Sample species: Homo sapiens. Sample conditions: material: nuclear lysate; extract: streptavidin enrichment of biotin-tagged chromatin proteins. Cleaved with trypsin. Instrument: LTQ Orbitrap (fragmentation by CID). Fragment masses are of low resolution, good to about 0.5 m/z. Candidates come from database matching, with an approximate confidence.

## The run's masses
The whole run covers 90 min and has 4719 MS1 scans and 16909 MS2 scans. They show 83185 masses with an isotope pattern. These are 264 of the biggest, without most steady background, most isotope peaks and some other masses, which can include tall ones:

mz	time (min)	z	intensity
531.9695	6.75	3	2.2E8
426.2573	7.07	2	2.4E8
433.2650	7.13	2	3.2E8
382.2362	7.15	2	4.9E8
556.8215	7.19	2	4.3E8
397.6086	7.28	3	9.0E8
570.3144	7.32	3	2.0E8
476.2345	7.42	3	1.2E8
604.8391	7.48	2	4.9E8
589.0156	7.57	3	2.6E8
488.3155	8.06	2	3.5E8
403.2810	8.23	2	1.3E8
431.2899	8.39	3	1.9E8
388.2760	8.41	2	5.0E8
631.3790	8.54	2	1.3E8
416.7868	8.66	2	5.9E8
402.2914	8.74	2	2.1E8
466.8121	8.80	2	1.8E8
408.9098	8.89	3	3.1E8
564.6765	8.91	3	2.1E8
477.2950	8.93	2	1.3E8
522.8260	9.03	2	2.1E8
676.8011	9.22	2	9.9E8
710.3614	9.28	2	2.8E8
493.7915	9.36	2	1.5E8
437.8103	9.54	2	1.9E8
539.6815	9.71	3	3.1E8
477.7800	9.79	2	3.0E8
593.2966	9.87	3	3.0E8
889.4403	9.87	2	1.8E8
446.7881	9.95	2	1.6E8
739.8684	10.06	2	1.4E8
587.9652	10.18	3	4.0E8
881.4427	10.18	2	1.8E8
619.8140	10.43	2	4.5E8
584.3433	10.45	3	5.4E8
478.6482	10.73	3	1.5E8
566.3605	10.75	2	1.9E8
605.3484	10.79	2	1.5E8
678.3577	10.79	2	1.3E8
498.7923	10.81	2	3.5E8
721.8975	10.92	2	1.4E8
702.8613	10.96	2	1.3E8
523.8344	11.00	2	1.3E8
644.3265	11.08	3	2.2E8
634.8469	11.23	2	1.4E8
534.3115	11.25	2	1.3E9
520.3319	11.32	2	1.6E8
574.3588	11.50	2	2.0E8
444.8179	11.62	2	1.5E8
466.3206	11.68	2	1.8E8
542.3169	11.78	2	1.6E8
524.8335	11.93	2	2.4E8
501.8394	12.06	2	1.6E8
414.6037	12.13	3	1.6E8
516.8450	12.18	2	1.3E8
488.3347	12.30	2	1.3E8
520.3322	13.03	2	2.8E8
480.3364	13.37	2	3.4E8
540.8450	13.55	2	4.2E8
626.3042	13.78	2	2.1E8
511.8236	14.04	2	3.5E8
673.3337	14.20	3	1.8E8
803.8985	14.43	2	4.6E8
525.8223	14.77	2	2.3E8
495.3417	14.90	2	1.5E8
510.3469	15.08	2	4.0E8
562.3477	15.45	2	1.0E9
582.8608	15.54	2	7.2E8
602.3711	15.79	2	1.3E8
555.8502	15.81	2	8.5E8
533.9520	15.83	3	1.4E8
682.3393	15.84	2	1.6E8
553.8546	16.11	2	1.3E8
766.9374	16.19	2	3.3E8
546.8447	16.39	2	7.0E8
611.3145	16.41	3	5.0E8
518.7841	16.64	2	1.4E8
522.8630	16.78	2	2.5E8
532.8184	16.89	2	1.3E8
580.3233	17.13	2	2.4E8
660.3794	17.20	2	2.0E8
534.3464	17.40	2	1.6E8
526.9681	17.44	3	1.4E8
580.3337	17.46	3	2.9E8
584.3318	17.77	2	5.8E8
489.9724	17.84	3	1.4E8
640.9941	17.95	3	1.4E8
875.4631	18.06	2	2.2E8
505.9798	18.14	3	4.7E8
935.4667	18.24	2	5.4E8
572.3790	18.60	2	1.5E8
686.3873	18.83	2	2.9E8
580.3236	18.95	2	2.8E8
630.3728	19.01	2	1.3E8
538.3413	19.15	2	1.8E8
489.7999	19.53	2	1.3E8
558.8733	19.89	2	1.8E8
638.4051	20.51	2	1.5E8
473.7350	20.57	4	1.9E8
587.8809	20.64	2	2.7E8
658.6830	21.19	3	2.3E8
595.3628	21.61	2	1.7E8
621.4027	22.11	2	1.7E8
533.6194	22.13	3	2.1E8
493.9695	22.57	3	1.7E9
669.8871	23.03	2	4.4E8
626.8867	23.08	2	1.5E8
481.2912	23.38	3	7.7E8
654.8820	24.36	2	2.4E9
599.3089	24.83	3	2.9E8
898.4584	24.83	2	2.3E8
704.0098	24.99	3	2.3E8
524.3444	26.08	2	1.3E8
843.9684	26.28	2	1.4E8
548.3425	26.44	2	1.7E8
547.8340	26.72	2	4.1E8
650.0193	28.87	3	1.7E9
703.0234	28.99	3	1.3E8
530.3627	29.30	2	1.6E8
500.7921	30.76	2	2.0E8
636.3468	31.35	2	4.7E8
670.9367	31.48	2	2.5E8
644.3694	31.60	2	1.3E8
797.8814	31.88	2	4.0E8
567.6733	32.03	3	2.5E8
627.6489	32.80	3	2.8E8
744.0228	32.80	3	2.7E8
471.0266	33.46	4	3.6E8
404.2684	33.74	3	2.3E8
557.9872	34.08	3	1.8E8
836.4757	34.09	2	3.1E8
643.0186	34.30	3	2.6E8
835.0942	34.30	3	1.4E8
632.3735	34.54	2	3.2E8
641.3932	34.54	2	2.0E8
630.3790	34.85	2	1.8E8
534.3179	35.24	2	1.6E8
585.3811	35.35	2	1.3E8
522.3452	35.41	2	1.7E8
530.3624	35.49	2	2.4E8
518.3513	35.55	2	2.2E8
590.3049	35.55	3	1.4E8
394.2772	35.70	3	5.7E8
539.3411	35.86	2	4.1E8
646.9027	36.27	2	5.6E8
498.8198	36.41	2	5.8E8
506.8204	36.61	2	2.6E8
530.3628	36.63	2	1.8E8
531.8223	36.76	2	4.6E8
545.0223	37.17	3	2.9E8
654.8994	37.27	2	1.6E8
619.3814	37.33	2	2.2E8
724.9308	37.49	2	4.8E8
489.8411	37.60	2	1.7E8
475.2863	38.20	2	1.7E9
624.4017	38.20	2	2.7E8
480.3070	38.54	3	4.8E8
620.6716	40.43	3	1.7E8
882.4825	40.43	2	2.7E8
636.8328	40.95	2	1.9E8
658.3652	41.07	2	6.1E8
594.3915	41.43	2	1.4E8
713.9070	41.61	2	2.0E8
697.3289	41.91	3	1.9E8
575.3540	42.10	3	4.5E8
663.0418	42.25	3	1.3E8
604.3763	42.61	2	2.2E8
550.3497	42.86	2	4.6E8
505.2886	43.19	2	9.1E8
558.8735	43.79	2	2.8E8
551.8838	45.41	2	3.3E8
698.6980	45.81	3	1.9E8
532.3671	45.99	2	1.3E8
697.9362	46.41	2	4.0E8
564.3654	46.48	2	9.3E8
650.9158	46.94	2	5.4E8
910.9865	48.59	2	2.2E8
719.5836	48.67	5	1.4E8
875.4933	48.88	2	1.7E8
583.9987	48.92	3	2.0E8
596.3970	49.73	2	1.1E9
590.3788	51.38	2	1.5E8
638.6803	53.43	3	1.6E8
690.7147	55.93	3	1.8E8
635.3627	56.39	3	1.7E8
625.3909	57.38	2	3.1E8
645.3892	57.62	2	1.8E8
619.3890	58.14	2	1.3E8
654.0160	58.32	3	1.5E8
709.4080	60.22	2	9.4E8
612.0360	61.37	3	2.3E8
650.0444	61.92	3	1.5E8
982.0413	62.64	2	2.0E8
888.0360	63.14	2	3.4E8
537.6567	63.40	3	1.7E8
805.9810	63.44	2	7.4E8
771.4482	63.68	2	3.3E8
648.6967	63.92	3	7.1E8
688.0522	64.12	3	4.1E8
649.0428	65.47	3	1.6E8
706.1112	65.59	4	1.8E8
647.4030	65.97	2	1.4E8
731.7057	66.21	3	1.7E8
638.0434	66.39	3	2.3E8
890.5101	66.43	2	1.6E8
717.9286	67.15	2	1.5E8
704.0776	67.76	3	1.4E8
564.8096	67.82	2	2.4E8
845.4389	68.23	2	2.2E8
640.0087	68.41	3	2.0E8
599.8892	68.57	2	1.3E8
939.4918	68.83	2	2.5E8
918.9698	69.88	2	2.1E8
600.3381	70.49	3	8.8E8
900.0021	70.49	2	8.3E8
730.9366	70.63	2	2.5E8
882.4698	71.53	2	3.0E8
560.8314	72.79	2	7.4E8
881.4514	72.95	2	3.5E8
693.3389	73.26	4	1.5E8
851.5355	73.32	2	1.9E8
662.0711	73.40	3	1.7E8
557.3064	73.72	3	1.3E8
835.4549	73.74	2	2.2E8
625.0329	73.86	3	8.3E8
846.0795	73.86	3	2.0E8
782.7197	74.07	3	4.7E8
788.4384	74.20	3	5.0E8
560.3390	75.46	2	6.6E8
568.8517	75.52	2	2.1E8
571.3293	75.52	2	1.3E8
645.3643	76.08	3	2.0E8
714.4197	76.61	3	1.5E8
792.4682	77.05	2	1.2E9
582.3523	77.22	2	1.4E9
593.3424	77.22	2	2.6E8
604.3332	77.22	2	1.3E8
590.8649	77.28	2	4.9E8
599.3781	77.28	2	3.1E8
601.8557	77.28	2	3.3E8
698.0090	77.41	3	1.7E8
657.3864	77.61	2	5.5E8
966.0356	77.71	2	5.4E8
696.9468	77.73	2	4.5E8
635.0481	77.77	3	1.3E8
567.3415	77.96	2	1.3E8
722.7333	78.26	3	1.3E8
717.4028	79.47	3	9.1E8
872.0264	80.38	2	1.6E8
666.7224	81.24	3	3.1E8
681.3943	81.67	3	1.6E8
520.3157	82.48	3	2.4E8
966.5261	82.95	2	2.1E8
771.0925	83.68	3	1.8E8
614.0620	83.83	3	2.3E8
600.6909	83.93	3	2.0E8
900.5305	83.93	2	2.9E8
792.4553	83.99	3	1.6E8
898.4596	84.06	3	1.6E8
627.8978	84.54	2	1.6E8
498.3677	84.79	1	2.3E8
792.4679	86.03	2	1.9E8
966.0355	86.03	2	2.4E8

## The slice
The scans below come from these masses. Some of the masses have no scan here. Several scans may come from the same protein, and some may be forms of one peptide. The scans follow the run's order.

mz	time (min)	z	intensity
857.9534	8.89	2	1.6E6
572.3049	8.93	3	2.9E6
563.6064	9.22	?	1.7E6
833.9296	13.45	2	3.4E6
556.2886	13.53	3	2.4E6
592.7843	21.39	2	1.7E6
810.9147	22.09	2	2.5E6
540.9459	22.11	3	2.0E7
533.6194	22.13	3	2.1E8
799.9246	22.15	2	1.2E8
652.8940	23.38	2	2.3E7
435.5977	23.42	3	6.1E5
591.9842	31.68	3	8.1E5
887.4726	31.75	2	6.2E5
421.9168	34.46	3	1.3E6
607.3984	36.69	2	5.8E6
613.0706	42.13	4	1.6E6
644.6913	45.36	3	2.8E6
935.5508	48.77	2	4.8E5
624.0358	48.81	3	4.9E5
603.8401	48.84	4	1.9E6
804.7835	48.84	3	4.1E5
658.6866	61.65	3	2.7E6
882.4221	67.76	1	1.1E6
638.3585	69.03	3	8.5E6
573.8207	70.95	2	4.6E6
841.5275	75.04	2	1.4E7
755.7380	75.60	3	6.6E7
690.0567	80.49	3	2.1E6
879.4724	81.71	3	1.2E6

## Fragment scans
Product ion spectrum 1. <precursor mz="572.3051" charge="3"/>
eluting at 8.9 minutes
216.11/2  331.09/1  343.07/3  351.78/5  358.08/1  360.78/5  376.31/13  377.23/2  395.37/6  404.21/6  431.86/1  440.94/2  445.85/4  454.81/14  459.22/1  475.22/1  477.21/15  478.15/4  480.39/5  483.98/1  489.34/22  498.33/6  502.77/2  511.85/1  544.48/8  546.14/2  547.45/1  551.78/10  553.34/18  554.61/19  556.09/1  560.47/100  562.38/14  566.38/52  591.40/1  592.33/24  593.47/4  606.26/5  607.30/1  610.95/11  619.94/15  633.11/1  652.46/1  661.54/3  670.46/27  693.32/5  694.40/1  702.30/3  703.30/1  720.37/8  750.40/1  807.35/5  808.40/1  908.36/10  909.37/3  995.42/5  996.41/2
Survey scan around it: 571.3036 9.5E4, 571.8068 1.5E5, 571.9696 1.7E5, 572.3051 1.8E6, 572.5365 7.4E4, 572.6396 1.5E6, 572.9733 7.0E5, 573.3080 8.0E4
Assignments:
376.31 → y1+
477.21 → y2+
592.33 → y3+
720.37 → y4+
360.78 → y4++
606.26 → b3+
693.32 → b4+
995.42 → b8+
498.33 → b8++
562.38 → b9++
702.30 → y4-H2O+
489.34 → b8-H2O++
553.34 → b9-H2O++
610.95 → b10-H2O++
454.81 → y6++ or b7++
619.94 → b10++ or y10-H2O++
670.46 → b11++ or y11-H2O++
908.36 → b7+ or y6+
566.38 → parent-H2O+++
377.23 → y1+ isotope
478.15 → y2+ isotope
593.47 → y3+ isotope
607.30 → b3+ isotope
694.40 → b4+ isotope
703.30 → y4-H2O+ isotope
996.41 → b8+ isotope
Suggested sequence: (tmt)-QTFSGGTSQDTK(tmt)
Estimated confidence: 0.99

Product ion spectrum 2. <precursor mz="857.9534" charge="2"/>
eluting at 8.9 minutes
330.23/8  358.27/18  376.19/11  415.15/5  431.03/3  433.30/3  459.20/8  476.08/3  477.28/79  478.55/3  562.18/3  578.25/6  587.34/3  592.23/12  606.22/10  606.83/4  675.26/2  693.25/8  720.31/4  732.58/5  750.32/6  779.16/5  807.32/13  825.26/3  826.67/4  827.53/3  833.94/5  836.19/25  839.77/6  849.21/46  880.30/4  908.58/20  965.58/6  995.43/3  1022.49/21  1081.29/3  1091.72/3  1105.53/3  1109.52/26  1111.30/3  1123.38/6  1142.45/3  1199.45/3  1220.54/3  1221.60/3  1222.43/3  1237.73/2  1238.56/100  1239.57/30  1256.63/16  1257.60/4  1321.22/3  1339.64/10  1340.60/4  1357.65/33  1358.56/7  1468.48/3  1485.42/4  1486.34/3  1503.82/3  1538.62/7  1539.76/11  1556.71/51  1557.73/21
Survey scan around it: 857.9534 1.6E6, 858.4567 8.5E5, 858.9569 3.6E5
The same neutral mass as scan 1, in a different charge state and at about the same time. The peaks in common include that scan's b3+, b4+, b8+, y1+, y2+, y3+ and y4+.
Assignments:
376.19 → y1+
477.28 → y2+
592.23 → y3+
720.31 → y4+
908.58 → y6+
965.58 → y7+
1022.49 → y8+
1109.52 → y9+
1256.63 → y10+
1357.65 → y11+
459.20 → b2+
606.22 → b3+
693.25 → b4+
750.32 → b5+
995.43 → b8+
1123.38 → b9+
1238.56 → b10+
1339.64 → b11+
675.26 → b4-H2O+
1105.53 → b9-H2O+
1220.54 → b10-H2O+
1221.60 → b10-NH3+
330.23 → a1+
578.25 → a3+
358.27 → b1+ or y1-H2O+
807.32 → y5+ or b6+
849.21 → parent-H2O++
1239.57 → b10+ isotope
1257.60 → y10+ isotope
1358.56 → y11+ isotope
Suggested sequence: (tmt)-QTFSGGTSQDTK(tmt)
Estimated confidence: 0.99

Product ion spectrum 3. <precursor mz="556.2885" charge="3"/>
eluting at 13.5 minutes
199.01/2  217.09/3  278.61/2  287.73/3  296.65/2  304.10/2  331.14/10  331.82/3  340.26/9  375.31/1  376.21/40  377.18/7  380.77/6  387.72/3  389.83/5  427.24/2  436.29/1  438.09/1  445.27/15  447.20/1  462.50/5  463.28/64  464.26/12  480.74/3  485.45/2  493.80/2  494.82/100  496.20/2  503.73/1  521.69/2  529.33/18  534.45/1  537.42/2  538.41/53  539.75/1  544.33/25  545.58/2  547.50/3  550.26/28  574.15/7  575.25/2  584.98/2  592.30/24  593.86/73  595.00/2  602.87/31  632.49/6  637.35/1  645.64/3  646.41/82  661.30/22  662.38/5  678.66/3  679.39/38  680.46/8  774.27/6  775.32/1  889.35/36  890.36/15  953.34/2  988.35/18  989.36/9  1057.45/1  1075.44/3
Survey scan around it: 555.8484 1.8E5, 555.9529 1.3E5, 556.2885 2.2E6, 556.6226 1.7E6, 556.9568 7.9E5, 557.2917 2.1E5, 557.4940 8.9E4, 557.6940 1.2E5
Assignments:
376.21 → y1+
463.28 → y2+
592.30 → y3+
296.65 → y3++
679.39 → y4+
340.26 → y4++
389.83 → y5++
661.30 → b4+
774.27 → b5+
387.72 → b5++
889.35 → b6+
988.35 → b7+
494.82 → b7++
1075.44 → b8+
538.41 → b8++
602.87 → b9++
646.41 → b10++
380.77 → y5-H2O++
529.33 → b8-H2O++
593.86 → b9-H2O++
331.14 → b4++ or y4-H2O++
445.27 → b6++ or y2-H2O+
550.26 → parent-H2O+++
377.18 → y1+ isotope
464.26 → y2+ isotope
680.46 → y4+ isotope
775.32 → b5+ isotope
890.36 → b6+ isotope
989.36 → b7+ isotope
Suggested sequence: (tmt)-SNDDLDVSESK(tmt)
Estimated confidence: 0.99

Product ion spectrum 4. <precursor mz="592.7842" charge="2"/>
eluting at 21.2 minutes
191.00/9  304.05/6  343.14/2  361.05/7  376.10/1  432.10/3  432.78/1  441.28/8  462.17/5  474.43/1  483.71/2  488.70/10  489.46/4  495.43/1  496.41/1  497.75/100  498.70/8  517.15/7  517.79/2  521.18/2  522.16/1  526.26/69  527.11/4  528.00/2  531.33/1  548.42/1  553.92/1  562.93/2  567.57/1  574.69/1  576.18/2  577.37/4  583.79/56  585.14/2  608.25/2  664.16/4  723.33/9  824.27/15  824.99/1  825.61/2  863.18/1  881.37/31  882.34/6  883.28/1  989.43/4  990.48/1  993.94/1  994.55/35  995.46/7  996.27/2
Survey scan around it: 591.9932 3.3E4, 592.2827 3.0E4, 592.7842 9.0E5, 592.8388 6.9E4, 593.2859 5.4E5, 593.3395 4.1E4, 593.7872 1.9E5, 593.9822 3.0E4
Assignments:
191.00 → y2+
304.05 → y3+
361.05 → y4+
462.17 → y5+
664.16 → y7+
608.25 → b4+
723.33 → b5+
824.27 → b6+
881.37 → b7+
994.55 → b8+
583.79 → parent-H2O++
882.34 → b7+ isotope
995.46 → b8+ isotope
Suggested sequence: (tmt)-GSFSDTGLGD
Estimated confidence: 0.99

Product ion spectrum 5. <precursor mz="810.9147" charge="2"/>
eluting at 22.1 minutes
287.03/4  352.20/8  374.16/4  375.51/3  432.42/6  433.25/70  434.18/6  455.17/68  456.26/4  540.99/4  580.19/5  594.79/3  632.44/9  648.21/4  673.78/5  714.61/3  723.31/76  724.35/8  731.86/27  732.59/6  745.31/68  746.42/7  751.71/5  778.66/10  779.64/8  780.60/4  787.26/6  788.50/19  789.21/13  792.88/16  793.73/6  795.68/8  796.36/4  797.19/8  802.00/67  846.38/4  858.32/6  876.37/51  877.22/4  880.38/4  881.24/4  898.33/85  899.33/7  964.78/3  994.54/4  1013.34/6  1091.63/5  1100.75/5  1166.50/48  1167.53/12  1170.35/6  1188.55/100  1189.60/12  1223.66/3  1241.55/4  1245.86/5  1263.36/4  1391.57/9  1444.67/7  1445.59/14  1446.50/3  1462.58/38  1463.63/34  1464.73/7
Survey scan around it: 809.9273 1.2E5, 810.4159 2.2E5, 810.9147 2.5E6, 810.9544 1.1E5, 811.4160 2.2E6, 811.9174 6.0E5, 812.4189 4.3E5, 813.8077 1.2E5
Against scan 4, the neutral mass is about 436.26 Da heavier. Recurring here: that scan's b5+ and b8+. Moved by the same mass: scan 4's y4+ to 797.19 (y6+ here), y5+ to 898.33 (y7+ here).
Assignments:
433.25 → y2+
797.19 → y6+
898.33 → y7+
1013.34 → y8+
287.03 → b1+
374.16 → b2+
723.31 → b5+
994.54 → b8+
1188.55 → b10+
880.38 → y7-H2O+
1170.35 → b10-H2O+
580.19 → a4+
796.36 → a6+
802.00 → parent-H2O++
434.18 → y2+ isotope
724.35 → b5+ isotope
899.33 → y7+ isotope
1189.60 → b10+ isotope
Suggested sequence: (tmt)-GSFSDTGLGDGK(tmt) + a sodium ion in place of a proton (+21.982 Da) (site open)
Estimated confidence: 0.90

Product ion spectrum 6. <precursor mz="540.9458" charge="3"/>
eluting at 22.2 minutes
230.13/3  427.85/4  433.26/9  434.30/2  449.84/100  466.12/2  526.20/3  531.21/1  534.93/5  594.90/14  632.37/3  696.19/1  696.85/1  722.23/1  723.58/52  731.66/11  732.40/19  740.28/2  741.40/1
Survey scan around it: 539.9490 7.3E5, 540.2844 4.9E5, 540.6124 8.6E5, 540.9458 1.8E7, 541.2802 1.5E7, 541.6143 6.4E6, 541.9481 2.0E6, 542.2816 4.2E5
Assignments:
433.26 → y2+
740.28 → y5+
449.84 → y7++
723.58 → b5+
526.20 → b9++
594.90 → b10++
534.93 → parent-H2O+++
434.30 → y2+ isotope
741.40 → y5+ isotope
Suggested sequence: (tmt)-GSFSDTGLGDGK(tmt), carrying a sodium ion in place of a proton (+21.982 Da) at an undetermined site
Estimated confidence: 0.35

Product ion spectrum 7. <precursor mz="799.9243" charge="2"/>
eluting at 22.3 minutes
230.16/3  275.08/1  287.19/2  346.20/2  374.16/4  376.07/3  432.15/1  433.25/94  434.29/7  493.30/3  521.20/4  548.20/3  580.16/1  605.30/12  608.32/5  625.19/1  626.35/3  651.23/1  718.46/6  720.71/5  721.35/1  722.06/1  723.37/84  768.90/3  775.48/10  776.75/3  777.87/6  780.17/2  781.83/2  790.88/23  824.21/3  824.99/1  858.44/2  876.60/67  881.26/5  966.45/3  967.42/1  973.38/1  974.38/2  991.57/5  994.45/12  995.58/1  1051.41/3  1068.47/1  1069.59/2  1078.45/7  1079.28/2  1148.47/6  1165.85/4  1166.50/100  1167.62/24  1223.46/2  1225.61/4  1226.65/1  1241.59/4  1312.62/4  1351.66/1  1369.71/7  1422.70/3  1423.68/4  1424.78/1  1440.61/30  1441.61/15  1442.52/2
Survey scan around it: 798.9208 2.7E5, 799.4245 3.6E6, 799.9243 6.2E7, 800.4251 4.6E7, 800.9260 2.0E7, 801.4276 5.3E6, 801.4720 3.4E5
Relative to scan 5, this peptide measures about 21.98 Da lighter. Recurring here: scan 5's b2+, b5+, b8+ and y2+. Moved by the same mass: that scan's b10+ to 1166.50, y6+ to 775.48, y7+ to 876.60, y8+ to 991.57.
Assignments:
376.07 → y1+
433.25 → y2+
548.20 → y3+
605.30 → y4+
718.46 → y5+
775.48 → y6+
876.60 → y7+
991.57 → y8+
1078.45 → y9+
1225.61 → y10+
1312.62 → y11+
374.16 → b2+
521.20 → b3+
608.32 → b4+
723.37 → b5+
824.21 → b6+
881.26 → b7+
994.45 → b8+
1051.41 → b9+
1166.50 → b10+
1223.46 → b11+
858.44 → y7-H2O+
1148.47 → b10-H2O+
493.30 → a3+
966.45 → a8+
790.88 → parent-H2O++
434.29 → y2+ isotope
995.58 → b8+ isotope
1079.28 → y9+ isotope
1167.62 → b10+ isotope
1226.65 → y10+ isotope
Suggested sequence: (tmt)-GSFSDTGLGDGK(tmt)
Estimated confidence: 0.99

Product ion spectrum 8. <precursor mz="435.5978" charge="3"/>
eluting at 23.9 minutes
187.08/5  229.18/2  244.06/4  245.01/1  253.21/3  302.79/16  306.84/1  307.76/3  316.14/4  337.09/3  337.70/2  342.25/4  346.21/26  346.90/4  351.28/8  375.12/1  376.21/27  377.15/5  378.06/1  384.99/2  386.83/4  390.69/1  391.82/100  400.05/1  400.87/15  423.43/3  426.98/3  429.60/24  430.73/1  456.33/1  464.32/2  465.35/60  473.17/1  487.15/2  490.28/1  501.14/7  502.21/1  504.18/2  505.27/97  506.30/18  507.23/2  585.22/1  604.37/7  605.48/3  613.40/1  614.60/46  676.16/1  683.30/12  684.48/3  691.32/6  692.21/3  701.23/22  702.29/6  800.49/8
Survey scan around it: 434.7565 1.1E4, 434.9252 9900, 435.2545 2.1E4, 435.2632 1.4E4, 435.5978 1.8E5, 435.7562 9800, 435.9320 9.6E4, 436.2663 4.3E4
Assignments:
376.21 → y1+
505.27 → y2+
253.21 → y2++
604.37 → y3+
302.79 → y3++
691.32 → y4+
346.21 → y4++
614.60 → b4+
307.76 → b4++
701.23 → b5+
351.28 → b5++
800.49 → b6+
400.87 → b6++
465.35 → b7++
683.30 → b5-H2O+
342.25 → b5-H2O++
391.82 → b6-H2O++
429.60 → parent-H2O+++
377.15 → y1+ isotope
506.30 → y2+ isotope
605.48 → y3+ isotope
684.48 → b5-H2O+ isotope
692.21 → y4+ isotope
702.29 → b5+ isotope
Suggested sequence: (tmt)-GDVISVEK(tmt)
Estimated confidence: 0.98

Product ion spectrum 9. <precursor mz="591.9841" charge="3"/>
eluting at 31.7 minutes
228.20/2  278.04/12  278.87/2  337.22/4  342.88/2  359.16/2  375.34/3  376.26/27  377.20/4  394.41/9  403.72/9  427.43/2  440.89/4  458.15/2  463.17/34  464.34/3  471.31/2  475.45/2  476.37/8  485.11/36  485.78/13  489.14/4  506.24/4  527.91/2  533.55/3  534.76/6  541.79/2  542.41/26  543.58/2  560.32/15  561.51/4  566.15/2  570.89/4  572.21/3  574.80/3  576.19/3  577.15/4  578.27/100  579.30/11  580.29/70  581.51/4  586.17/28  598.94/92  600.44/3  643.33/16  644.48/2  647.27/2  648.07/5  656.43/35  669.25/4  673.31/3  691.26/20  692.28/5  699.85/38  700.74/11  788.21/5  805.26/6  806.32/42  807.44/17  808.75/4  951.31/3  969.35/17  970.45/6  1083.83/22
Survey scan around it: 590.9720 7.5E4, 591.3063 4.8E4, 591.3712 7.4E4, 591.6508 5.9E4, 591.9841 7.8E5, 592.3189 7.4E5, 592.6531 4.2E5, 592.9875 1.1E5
Assignments:
376.26 → y1+
463.17 → y2+
578.27 → y3+
691.26 → y4+
805.26 → y5+
566.15 → y7++
458.15 → b2+
572.21 → b4+
643.33 → b5+
806.32 → b6+
403.72 → b6++
969.35 → b7+
542.41 → b8++
598.94 → b9++
656.43 → b10++
699.85 → b11++
560.32 → y3-H2O+
673.31 → y4-H2O+
485.11 → b7++ or y6++
586.17 → parent-H2O+++
377.20 → y1+ isotope
464.34 → y2+ isotope
561.51 → y3-H2O+ isotope
579.30 → y3+ isotope
644.48 → b5+ isotope
692.28 → y4+ isotope
807.44 → b6+ isotope
970.45 → b7+ isotope
Suggested sequence: (tmt)-EVGGAYYNLDSK(tmt)
Estimated confidence: 0.99

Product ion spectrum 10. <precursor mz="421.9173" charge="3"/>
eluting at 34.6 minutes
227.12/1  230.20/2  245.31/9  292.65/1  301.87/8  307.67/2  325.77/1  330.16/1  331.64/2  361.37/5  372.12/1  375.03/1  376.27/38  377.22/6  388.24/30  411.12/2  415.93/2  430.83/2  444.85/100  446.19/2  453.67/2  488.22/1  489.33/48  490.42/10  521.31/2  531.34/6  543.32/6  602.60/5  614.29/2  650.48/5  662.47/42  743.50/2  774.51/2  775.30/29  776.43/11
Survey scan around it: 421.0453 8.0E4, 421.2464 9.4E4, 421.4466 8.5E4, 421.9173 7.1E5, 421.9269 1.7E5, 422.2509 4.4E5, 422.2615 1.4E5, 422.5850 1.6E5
Assignments:
376.27 → y1+
489.33 → y2+
245.31 → y2++
602.60 → y3+
301.87 → y3++
531.34 → b3+
662.47 → b4+
775.30 → b5+
388.24 → b5++
444.85 → b6++
377.22 → y1+ isotope
490.42 → y2+ isotope
776.43 → b5+ isotope
Suggested sequence: (tmt)-DDAMLLK(tmt)
Estimated confidence: 0.65
Close rivals: (tmt)-MEDGLIK(tmt) (prob. 0.10)
Different peptides fit this precursor.

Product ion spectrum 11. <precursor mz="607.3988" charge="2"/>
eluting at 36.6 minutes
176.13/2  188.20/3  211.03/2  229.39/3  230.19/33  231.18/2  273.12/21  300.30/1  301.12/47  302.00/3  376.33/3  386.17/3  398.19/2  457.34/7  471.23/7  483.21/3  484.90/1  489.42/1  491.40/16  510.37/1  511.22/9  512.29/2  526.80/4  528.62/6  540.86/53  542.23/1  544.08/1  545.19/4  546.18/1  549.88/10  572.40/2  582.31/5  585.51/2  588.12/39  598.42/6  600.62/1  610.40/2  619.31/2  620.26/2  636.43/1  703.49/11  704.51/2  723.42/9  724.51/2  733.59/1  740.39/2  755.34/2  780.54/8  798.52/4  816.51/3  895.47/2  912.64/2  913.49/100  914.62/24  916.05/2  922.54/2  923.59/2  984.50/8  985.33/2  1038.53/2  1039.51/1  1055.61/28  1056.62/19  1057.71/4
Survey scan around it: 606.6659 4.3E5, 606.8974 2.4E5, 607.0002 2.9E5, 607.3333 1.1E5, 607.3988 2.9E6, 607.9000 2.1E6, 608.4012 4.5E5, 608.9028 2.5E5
Assignments:
491.40 → y2+
703.49 → y4+
816.51 → y5+
913.49 → y6+
457.34 → y6++
301.12 → b1+
398.19 → b2+
511.22 → b3+
610.40 → b4+
723.42 → b5+
540.86 → b6++
798.52 → y5-H2O+
895.47 → y6-H2O+
273.12 → a1+
483.21 → a3+
582.31 → a4+
598.42 → parent-H2O++
512.29 → b3+ isotope
704.51 → y4+ isotope
724.51 → b5+ isotope
914.62 → y6+ isotope
Suggested sequence: (tmt)-APLVLK(tmt)D
Estimated confidence: 0.80

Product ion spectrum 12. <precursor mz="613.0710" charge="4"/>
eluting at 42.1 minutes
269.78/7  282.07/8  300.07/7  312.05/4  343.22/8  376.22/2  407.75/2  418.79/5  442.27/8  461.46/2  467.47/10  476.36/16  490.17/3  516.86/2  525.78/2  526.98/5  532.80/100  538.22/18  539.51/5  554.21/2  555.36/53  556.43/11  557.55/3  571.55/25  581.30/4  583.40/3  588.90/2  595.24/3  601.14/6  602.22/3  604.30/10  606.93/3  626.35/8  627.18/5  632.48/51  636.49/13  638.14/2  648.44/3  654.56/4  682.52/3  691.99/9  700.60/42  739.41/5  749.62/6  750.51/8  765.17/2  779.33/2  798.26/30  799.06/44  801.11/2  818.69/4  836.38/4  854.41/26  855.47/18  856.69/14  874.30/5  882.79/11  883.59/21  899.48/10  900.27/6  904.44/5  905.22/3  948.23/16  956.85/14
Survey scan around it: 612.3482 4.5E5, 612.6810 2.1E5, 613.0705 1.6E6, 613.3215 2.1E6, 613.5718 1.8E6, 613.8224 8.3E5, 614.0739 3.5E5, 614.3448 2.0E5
Assignments:
312.05 → y2+
538.22 → y4+
343.22 → y5++
636.49 → y10++
700.60 → y11++
798.26 → y13++
532.80 → y13+++
899.48 → y15++
632.48 → y16+++
442.27 → b2+
555.36 → b3+
739.41 → b5+
854.41 → b6+
476.36 → b7++
882.79 → b14++
956.85 → b15++
948.23 → y16++ or b15-NH3++
556.43 → b3+ isotope
855.47 → b6+ isotope
Suggested sequence: (tmt)-VLLPSDPVQEGRDEFPEHR
Estimated confidence: 0.99

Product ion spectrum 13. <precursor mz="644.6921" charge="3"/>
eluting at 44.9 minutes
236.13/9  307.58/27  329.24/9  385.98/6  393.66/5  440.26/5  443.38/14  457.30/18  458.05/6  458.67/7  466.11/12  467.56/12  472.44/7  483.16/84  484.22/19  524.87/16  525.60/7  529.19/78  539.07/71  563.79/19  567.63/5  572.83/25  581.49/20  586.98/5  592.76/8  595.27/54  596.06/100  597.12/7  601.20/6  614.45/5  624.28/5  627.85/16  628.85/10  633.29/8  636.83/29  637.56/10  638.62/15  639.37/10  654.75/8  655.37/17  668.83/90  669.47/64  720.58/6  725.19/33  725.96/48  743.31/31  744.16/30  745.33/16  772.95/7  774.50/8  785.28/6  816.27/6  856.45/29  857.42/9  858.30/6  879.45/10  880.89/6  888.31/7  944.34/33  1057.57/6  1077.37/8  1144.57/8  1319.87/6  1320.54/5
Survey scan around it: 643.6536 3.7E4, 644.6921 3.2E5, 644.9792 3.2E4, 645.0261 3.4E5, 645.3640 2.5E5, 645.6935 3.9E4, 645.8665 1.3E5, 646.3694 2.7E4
Assignments:
483.16 → y4+
596.06 → y5+
743.31 → y6+
856.45 → y7+
614.45 → b3+
307.58 → b3++
785.28 → b5+
457.30 → b6++
539.07 → b7++
595.27 → b8++
668.83 → b9++
879.45 → b13++
466.11 → y4-NH3+
725.19 → b10++ or y6-H2O+
638.62 → parent-H2O+++
484.22 → y4+ isotope
597.12 → y5+ isotope
857.42 → y7+ isotope
Suggested sequence: (tmt)-RLDGNQYLFLPPNR
Estimated confidence: 0.99

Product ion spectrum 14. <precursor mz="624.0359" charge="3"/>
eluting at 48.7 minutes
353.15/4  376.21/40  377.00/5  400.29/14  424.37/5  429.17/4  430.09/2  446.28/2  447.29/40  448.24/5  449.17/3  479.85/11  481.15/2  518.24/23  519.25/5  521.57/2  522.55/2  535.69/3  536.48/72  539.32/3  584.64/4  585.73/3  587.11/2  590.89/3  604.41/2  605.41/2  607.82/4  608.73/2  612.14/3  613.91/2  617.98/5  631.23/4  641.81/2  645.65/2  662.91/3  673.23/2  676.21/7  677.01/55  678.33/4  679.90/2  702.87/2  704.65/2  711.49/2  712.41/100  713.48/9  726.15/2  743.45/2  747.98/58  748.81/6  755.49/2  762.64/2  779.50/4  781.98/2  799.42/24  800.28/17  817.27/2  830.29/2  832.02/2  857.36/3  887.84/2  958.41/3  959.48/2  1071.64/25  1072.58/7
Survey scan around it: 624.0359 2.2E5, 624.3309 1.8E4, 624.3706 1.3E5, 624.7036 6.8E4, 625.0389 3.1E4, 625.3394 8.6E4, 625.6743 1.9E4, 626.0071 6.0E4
Assignments:
376.21 → y1+
447.29 → y2+
518.24 → y3+
799.42 → y6+
400.29 → y6++
830.29 → b6+
958.41 → b7+
479.85 → b7++
1071.64 → b8+
536.48 → b8++
677.01 → b11++
712.41 → b12++
747.98 → b13++
448.24 → y2+ isotope
519.25 → y3+ isotope
959.48 → b7+ isotope
1072.58 → b8+ isotope
Suggested sequence: (tmt)-QMVGGQQLPALAAK(tmt)
Estimated confidence: 0.99

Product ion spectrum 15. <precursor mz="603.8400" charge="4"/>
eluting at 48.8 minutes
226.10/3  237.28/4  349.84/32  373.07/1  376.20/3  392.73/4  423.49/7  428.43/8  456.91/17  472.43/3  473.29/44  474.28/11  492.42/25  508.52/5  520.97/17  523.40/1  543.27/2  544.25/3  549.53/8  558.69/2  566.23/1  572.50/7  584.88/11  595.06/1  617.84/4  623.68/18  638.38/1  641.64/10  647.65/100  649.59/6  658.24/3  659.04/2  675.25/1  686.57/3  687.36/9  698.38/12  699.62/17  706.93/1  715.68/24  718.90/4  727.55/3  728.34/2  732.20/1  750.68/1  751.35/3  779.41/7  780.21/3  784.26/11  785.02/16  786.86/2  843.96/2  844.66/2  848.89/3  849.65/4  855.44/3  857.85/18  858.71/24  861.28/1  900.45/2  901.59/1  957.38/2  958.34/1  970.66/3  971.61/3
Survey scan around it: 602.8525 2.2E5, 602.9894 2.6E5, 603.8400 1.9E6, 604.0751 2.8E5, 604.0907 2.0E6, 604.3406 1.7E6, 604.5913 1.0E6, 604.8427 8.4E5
Assignments:
376.20 → y1+
473.29 → y2+
237.28 → y2++
544.25 → y3+
698.38 → y5+
349.84 → y5++
658.24 → y11++
687.36 → y12++
715.68 → y13++
779.41 → y15++
727.55 → b5+
855.44 → b7+
428.43 → b7++
456.91 → b8++
492.42 → b9++
520.97 → b10++
549.53 → b11++
584.88 → b12++
699.62 → b14++
857.85 → b17++
970.66 → b20++
718.90 → b15-H2O++
784.26 → b6+ or b16++
474.28 → y2+ isotope
Suggested sequence: (tmt)-LQQGAGAGAGGAQTGLFPGAPK(tmt)
Estimated confidence: 0.99

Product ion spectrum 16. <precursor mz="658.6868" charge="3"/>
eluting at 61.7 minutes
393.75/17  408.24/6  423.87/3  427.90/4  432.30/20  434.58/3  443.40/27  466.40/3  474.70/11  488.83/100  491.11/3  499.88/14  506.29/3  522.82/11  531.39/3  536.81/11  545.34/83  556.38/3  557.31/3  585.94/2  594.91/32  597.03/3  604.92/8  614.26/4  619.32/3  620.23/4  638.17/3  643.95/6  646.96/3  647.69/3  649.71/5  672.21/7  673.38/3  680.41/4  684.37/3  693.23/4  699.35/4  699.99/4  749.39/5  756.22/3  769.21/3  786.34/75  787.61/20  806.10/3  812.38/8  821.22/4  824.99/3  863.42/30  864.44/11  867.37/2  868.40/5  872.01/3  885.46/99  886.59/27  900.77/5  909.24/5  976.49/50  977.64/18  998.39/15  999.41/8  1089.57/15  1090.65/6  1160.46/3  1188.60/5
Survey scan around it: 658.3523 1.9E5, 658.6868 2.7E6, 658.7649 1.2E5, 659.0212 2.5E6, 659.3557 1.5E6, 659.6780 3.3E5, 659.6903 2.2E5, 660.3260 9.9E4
Assignments:
672.21 → y6+
786.34 → y7+
393.75 → y7++
885.46 → y8+
443.40 → y8++
998.39 → y9+
499.88 → y9++
556.38 → y10++
506.29 → b2+
749.39 → b4+
863.42 → b5+
432.30 → b5++
976.49 → b6+
488.83 → b6++
1089.57 → b7+
545.34 → b7++
1188.60 → b8+
594.91 → b8++
872.01 → b13++
867.37 → y8-H2O+
868.40 → y8-NH3+
673.38 → y6+ isotope
864.44 → b5+ isotope
886.59 → y8+ isotope
977.64 → b6+ isotope
999.41 → y9+ isotope
1090.65 → b7+ isotope
Suggested sequence: (tmt)-YINENLIVNT(-h2o)DELGR
Estimated confidence: 0.75
Close rivals: (tmt)-YINENLIVNTD(-h2o)ELGR (prob. 0.10)
The doubt is over which residue is modified.

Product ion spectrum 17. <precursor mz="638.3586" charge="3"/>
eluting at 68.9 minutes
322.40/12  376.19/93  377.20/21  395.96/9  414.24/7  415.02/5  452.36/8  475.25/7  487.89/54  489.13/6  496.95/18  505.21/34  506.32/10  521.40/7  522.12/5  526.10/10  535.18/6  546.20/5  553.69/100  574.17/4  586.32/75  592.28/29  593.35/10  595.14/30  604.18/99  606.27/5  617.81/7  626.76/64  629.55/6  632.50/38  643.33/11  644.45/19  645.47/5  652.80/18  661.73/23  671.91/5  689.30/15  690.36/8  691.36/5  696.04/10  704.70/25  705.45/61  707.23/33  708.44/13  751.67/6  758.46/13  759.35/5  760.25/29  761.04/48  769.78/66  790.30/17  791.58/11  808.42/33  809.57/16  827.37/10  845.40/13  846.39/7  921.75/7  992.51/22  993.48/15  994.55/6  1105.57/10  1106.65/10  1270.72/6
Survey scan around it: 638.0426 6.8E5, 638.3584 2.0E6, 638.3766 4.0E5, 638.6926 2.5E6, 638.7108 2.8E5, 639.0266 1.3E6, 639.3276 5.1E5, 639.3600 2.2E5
Assignments:
376.19 → y1+
505.21 → y2+
592.28 → y3+
707.23 → y4+
808.42 → y5+
535.18 → y7++
758.46 → b5+
845.40 → b6+
992.51 → b7+
496.95 → b7++
1105.57 → b8+
553.69 → b8++
604.18 → b9++
661.73 → b10++
704.70 → b11++
769.78 → b12++
689.30 → y4-H2O+
452.36 → y6-H2O++
827.37 → b6-H2O+
414.24 → b6-H2O++
487.89 → b7-H2O++
696.04 → b11-H2O++
760.25 → b12-H2O++
632.50 → parent-H2O+++
377.20 → y1+ isotope
506.32 → y2+ isotope
593.35 → y3+ isotope
759.35 → b5+ isotope
809.57 → y5+ isotope
846.39 → b6+ isotope
993.48 → b7+ isotope
Suggested sequence: (tmt)-SLTNLSFLTDSEK(tmt)
Estimated confidence: 0.99

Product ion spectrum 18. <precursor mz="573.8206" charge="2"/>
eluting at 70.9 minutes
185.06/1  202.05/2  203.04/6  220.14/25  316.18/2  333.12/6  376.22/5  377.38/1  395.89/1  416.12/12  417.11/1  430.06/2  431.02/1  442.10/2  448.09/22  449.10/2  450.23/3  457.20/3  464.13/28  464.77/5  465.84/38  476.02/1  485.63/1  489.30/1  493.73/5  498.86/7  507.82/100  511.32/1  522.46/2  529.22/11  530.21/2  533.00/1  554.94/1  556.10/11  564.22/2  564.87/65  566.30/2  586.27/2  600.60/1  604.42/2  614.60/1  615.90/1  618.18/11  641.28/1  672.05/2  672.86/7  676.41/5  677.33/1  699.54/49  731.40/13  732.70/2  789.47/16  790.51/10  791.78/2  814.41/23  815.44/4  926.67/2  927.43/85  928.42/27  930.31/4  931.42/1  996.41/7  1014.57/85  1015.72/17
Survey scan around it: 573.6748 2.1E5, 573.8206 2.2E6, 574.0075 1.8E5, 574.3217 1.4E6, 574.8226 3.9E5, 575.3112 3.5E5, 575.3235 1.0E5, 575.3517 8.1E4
Assignments:
220.14 → y2+
333.12 → y3+
448.09 → y4+
618.18 → y6+
731.40 → y7+
416.12 → b1+
529.22 → b2+
586.27 → b3+
699.54 → b4+
814.41 → b5+
927.43 → b6+
1014.57 → b7+
202.05 → y2-H2O+
203.04 → y2-NH3+
316.18 → y3-NH3+
430.06 → y4-H2O+
996.41 → b7-H2O+
564.87 → parent-H2O++
417.11 → b1+ isotope
449.10 → y4+ isotope
530.21 → b2+ isotope
815.44 → b5+ isotope
928.42 → b6+ isotope
1015.72 → b7+ isotope
Suggested sequence: (tmt)-WIGLDLSN
Estimated confidence: 0.99

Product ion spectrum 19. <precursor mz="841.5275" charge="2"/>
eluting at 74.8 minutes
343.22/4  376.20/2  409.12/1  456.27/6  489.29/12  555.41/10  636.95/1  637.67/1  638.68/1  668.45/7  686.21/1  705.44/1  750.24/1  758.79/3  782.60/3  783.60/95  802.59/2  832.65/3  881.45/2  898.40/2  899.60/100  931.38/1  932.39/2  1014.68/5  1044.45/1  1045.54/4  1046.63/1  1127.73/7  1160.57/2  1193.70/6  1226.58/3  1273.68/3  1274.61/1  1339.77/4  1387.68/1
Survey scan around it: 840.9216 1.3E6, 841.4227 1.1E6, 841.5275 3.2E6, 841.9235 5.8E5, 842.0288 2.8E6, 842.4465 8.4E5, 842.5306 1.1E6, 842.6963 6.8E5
Assignments:
376.20 → y1+
489.29 → y2+
705.44 → y4+
802.59 → y5+
899.60 → y6+
1014.68 → y7+
1127.73 → y8+
1226.58 → y9+
1339.77 → y10+
343.22 → b1+
456.27 → b2+
555.41 → b3+
668.45 → b4+
783.60 → b5+
1193.70 → b9+
832.65 → parent-H2O++
Suggested sequence: (tmt)-ILVLDPPTDLK(tmt)
Estimated confidence: 0.99

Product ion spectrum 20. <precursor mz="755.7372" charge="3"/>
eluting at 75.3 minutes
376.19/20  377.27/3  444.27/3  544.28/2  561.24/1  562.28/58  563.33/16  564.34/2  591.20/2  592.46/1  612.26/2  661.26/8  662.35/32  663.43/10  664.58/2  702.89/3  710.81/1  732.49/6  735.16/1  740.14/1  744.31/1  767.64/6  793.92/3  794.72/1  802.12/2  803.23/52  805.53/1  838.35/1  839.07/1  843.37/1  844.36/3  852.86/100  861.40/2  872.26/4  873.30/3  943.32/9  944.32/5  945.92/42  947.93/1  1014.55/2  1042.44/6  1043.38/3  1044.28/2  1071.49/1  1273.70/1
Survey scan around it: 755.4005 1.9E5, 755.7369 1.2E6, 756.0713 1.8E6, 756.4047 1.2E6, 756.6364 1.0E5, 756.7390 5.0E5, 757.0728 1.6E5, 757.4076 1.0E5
Assignments:
376.19 → y1+
562.28 → y2+
661.26 → y3+
732.49 → y4+
444.27 → b2+
591.20 → b3+
662.35 → b4+
1071.49 → b8+
702.89 → b11++
767.64 → b12++
803.23 → b13++
852.86 → b14++
945.92 → b15++
377.27 → y1+ isotope
663.43 → b4+ isotope
Suggested sequence: (tmt)-TIFAPPNTSDMEAVWK(tmt)
Estimated confidence: 0.99

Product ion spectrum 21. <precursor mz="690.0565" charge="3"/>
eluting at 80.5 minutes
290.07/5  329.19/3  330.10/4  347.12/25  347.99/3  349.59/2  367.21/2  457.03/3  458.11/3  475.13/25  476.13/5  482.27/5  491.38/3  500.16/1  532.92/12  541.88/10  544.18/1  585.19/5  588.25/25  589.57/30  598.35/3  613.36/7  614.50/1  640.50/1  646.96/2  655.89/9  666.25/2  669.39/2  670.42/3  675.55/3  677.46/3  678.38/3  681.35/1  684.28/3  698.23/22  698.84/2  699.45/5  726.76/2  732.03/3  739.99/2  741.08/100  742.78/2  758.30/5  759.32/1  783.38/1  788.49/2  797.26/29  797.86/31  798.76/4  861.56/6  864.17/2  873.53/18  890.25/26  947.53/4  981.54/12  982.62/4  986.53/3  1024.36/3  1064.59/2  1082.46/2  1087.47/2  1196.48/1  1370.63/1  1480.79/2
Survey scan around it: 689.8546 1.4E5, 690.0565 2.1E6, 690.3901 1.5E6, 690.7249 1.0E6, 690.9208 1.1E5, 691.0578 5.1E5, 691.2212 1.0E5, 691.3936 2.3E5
Assignments:
290.07 → y2+
347.12 → y3+
475.13 → y4+
588.25 → y5+
758.30 → y7+
873.53 → y8+
986.53 → y9+
1087.47 → y10+
1370.63 → y13+
585.19 → b3+
698.23 → b4+
981.54 → b7+
1082.46 → b8+
541.88 → b8++
598.35 → b9++
655.89 → b10++
1480.79 → b12+
741.08 → b12++
797.86 → b13++
861.56 → b14++
890.25 → b15++
947.53 → b16++
330.10 → y3-NH3+
458.11 → y4-NH3+
669.39 → y6-H2O+
1064.59 → b8-H2O+
532.92 → b8-H2O++
589.57 → b9-H2O++
646.96 → b10-H2O++
732.03 → b12-H2O++
788.49 → b13-H2O++
476.13 → y4+ isotope
759.32 → y7+ isotope
982.62 → b7+ isotope
Suggested sequence: (tmt)-LNQLPSVTLDAVLQGDR
Estimated confidence: 0.99

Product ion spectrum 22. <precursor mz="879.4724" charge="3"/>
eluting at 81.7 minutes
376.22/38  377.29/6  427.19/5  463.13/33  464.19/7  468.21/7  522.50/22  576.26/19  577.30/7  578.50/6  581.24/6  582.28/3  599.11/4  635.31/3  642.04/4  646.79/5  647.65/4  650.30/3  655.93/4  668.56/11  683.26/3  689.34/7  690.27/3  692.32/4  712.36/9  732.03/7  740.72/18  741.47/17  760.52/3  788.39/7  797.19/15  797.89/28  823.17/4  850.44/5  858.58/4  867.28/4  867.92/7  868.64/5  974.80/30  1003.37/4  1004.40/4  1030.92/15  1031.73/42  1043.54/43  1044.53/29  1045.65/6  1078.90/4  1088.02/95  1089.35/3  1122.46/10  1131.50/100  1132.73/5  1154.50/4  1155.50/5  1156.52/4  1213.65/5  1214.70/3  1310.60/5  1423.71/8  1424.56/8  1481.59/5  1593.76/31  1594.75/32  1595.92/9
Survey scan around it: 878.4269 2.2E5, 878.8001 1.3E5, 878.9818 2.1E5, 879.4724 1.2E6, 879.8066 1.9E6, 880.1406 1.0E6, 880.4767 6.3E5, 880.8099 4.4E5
Assignments:
376.22 → y1+
463.13 → y2+
576.26 → y3+
689.34 → y4+
760.52 → y5+
1043.54 → y8+
522.50 → y8++
1213.65 → y10+
635.31 → b3+
823.17 → b5+
1310.60 → b10+
1423.71 → b11+
712.36 → b11++
740.72 → b12++
1593.76 → b13+
797.89 → b13++
974.80 → b17++
1030.92 → b18++
1088.02 → b19++
1131.50 → b20++
646.79 → b10-H2O++
788.39 → b13-H2O++
1122.46 → b20-H2O++ or b20-NH3++
377.29 → y1+ isotope
464.19 → y2+ isotope
577.30 → y3+ isotope
690.27 → y4+ isotope
1044.53 → y8+ isotope
1214.70 → y10+ isotope
1424.56 → b11+ isotope
1594.75 → b13+ isotope
Suggested sequence: (tmt)-EFETSN(deam)GDSLLGLPEGALISK(tmt)
Estimated confidence: 0.80

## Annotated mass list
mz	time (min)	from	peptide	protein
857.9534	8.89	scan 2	(tmt)-QTFSGGTSQDTK(tmt)	THRAP3
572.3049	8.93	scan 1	(tmt)-QTFSGGTSQDTK(tmt)	THRAP3
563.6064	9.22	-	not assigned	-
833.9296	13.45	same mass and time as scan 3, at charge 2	(tmt)-SNDDLDVSESK(tmt)	SIRT1
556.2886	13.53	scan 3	(tmt)-SNDDLDVSESK(tmt)	SIRT1
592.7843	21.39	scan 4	(tmt)-GSFSDTGLGD	THRAP3
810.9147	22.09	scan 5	(tmt)-GSFSDTGLGDGK(tmt) + a sodium ion in place of a proton (+21.982 Da) (site open)	THRAP3
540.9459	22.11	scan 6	(tmt)-GSFSDTGLGDGK(tmt) with a sodium ion in place of a proton (+21.982 Da) (unlocalised) (only a guess)	THRAP3, if the peptide is right
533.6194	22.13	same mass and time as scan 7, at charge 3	(tmt)-GSFSDTGLGDGK(tmt)	THRAP3
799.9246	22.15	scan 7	(tmt)-GSFSDTGLGDGK(tmt)	THRAP3
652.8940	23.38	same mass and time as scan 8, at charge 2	(tmt)-GDVISVEK(tmt)	ILKAP
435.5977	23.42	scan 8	(tmt)-GDVISVEK(tmt)	ILKAP
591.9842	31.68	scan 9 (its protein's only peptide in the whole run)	(tmt)-EVGGAYYNLDSK(tmt)	JOSD1 (rests on one peptide)
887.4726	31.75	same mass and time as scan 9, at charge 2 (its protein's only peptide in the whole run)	(tmt)-EVGGAYYNLDSK(tmt)	JOSD1 (rests on one peptide)
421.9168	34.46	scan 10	(tmt)-DDAMLLK(tmt) (uncertain)	HSPD1, if the peptide is right
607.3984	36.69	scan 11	(tmt)-APLVLK(tmt)D (uncertain)	PARK7, if the peptide is right
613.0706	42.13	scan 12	(tmt)-VLLPSDPVQEGRDEFPEHR	NSD1
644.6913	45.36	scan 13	(tmt)-RLDGNQYLFLPPNR	SIRT1
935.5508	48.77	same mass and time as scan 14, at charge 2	(tmt)-QMVGGQQLPALAAK(tmt)	NSD1
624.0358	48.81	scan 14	(tmt)-QMVGGQQLPALAAK(tmt)	NSD1
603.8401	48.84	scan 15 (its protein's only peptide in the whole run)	(tmt)-LQQGAGAGAGGAQTGLFPGAPK(tmt)	ZFPM1 (rests on one peptide)
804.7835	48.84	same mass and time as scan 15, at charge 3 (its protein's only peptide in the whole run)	(tmt)-LQQGAGAGAGGAQTGLFPGAPK(tmt)	ZFPM1 (rests on one peptide)
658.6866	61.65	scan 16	(tmt)-YINENLIVNT(-h2o)DELGR (site uncertain)	TCP1
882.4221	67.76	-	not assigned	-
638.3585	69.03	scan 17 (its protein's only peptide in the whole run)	(tmt)-SLTNLSFLTDSEK(tmt)	NAV1 (rests on one peptide)
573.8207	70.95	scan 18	(tmt)-WIGLDLSN	TCP1
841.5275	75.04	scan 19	(tmt)-ILVLDPPTDLK(tmt)	VAPA
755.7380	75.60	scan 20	(tmt)-TIFAPPNTSDMEAVWK(tmt)	VAPA
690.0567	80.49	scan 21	(tmt)-LNQLPSVTLDAVLQGDR	NSD1
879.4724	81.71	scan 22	(tmt)-EFETSN(deam)GDSLLGLPEGALISK(tmt) (uncertain)	NSD1, if the peptide is right

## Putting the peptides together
- Scans 1, 2, 4, 5 and 7: 3 peptides of Thyroid hormone receptor-associated protein 3 (THRAP3, Q9Y2W1). These scans cover residues 204-215 and 376-387 of its 955 residues. Scan 6 may belong here too.
- Scans 3 and 13: 2 peptides of NAD-dependent protein deacetylase sirtuin-1 (SIRT1, Q96EB6). These scans cover residues 562-572 and 636-649 of its 747 residues.
- Scans 12, 14 and 21: 3 peptides of Histone-lysine N-methyltransferase, H3 lysine-36 specific (NSD1, Q96L73). These scans cover residues 1056-1072, 1189-1207 and 2582-2595 of its 2696 residues. Scan 22 may belong here too.
- Scans 16 and 18: 2 peptides of T-complex protein 1 subunit alpha (TCP1, P17987). These scans cover residues 131-145 and 485-492 of its 556 residues.
- Scans 19 and 20: 2 peptides of Vesicle-associated membrane protein-associated protein A (VAPA, Q9P0L0). These scans cover residues 14-24 and 99-114 of its 249 residues.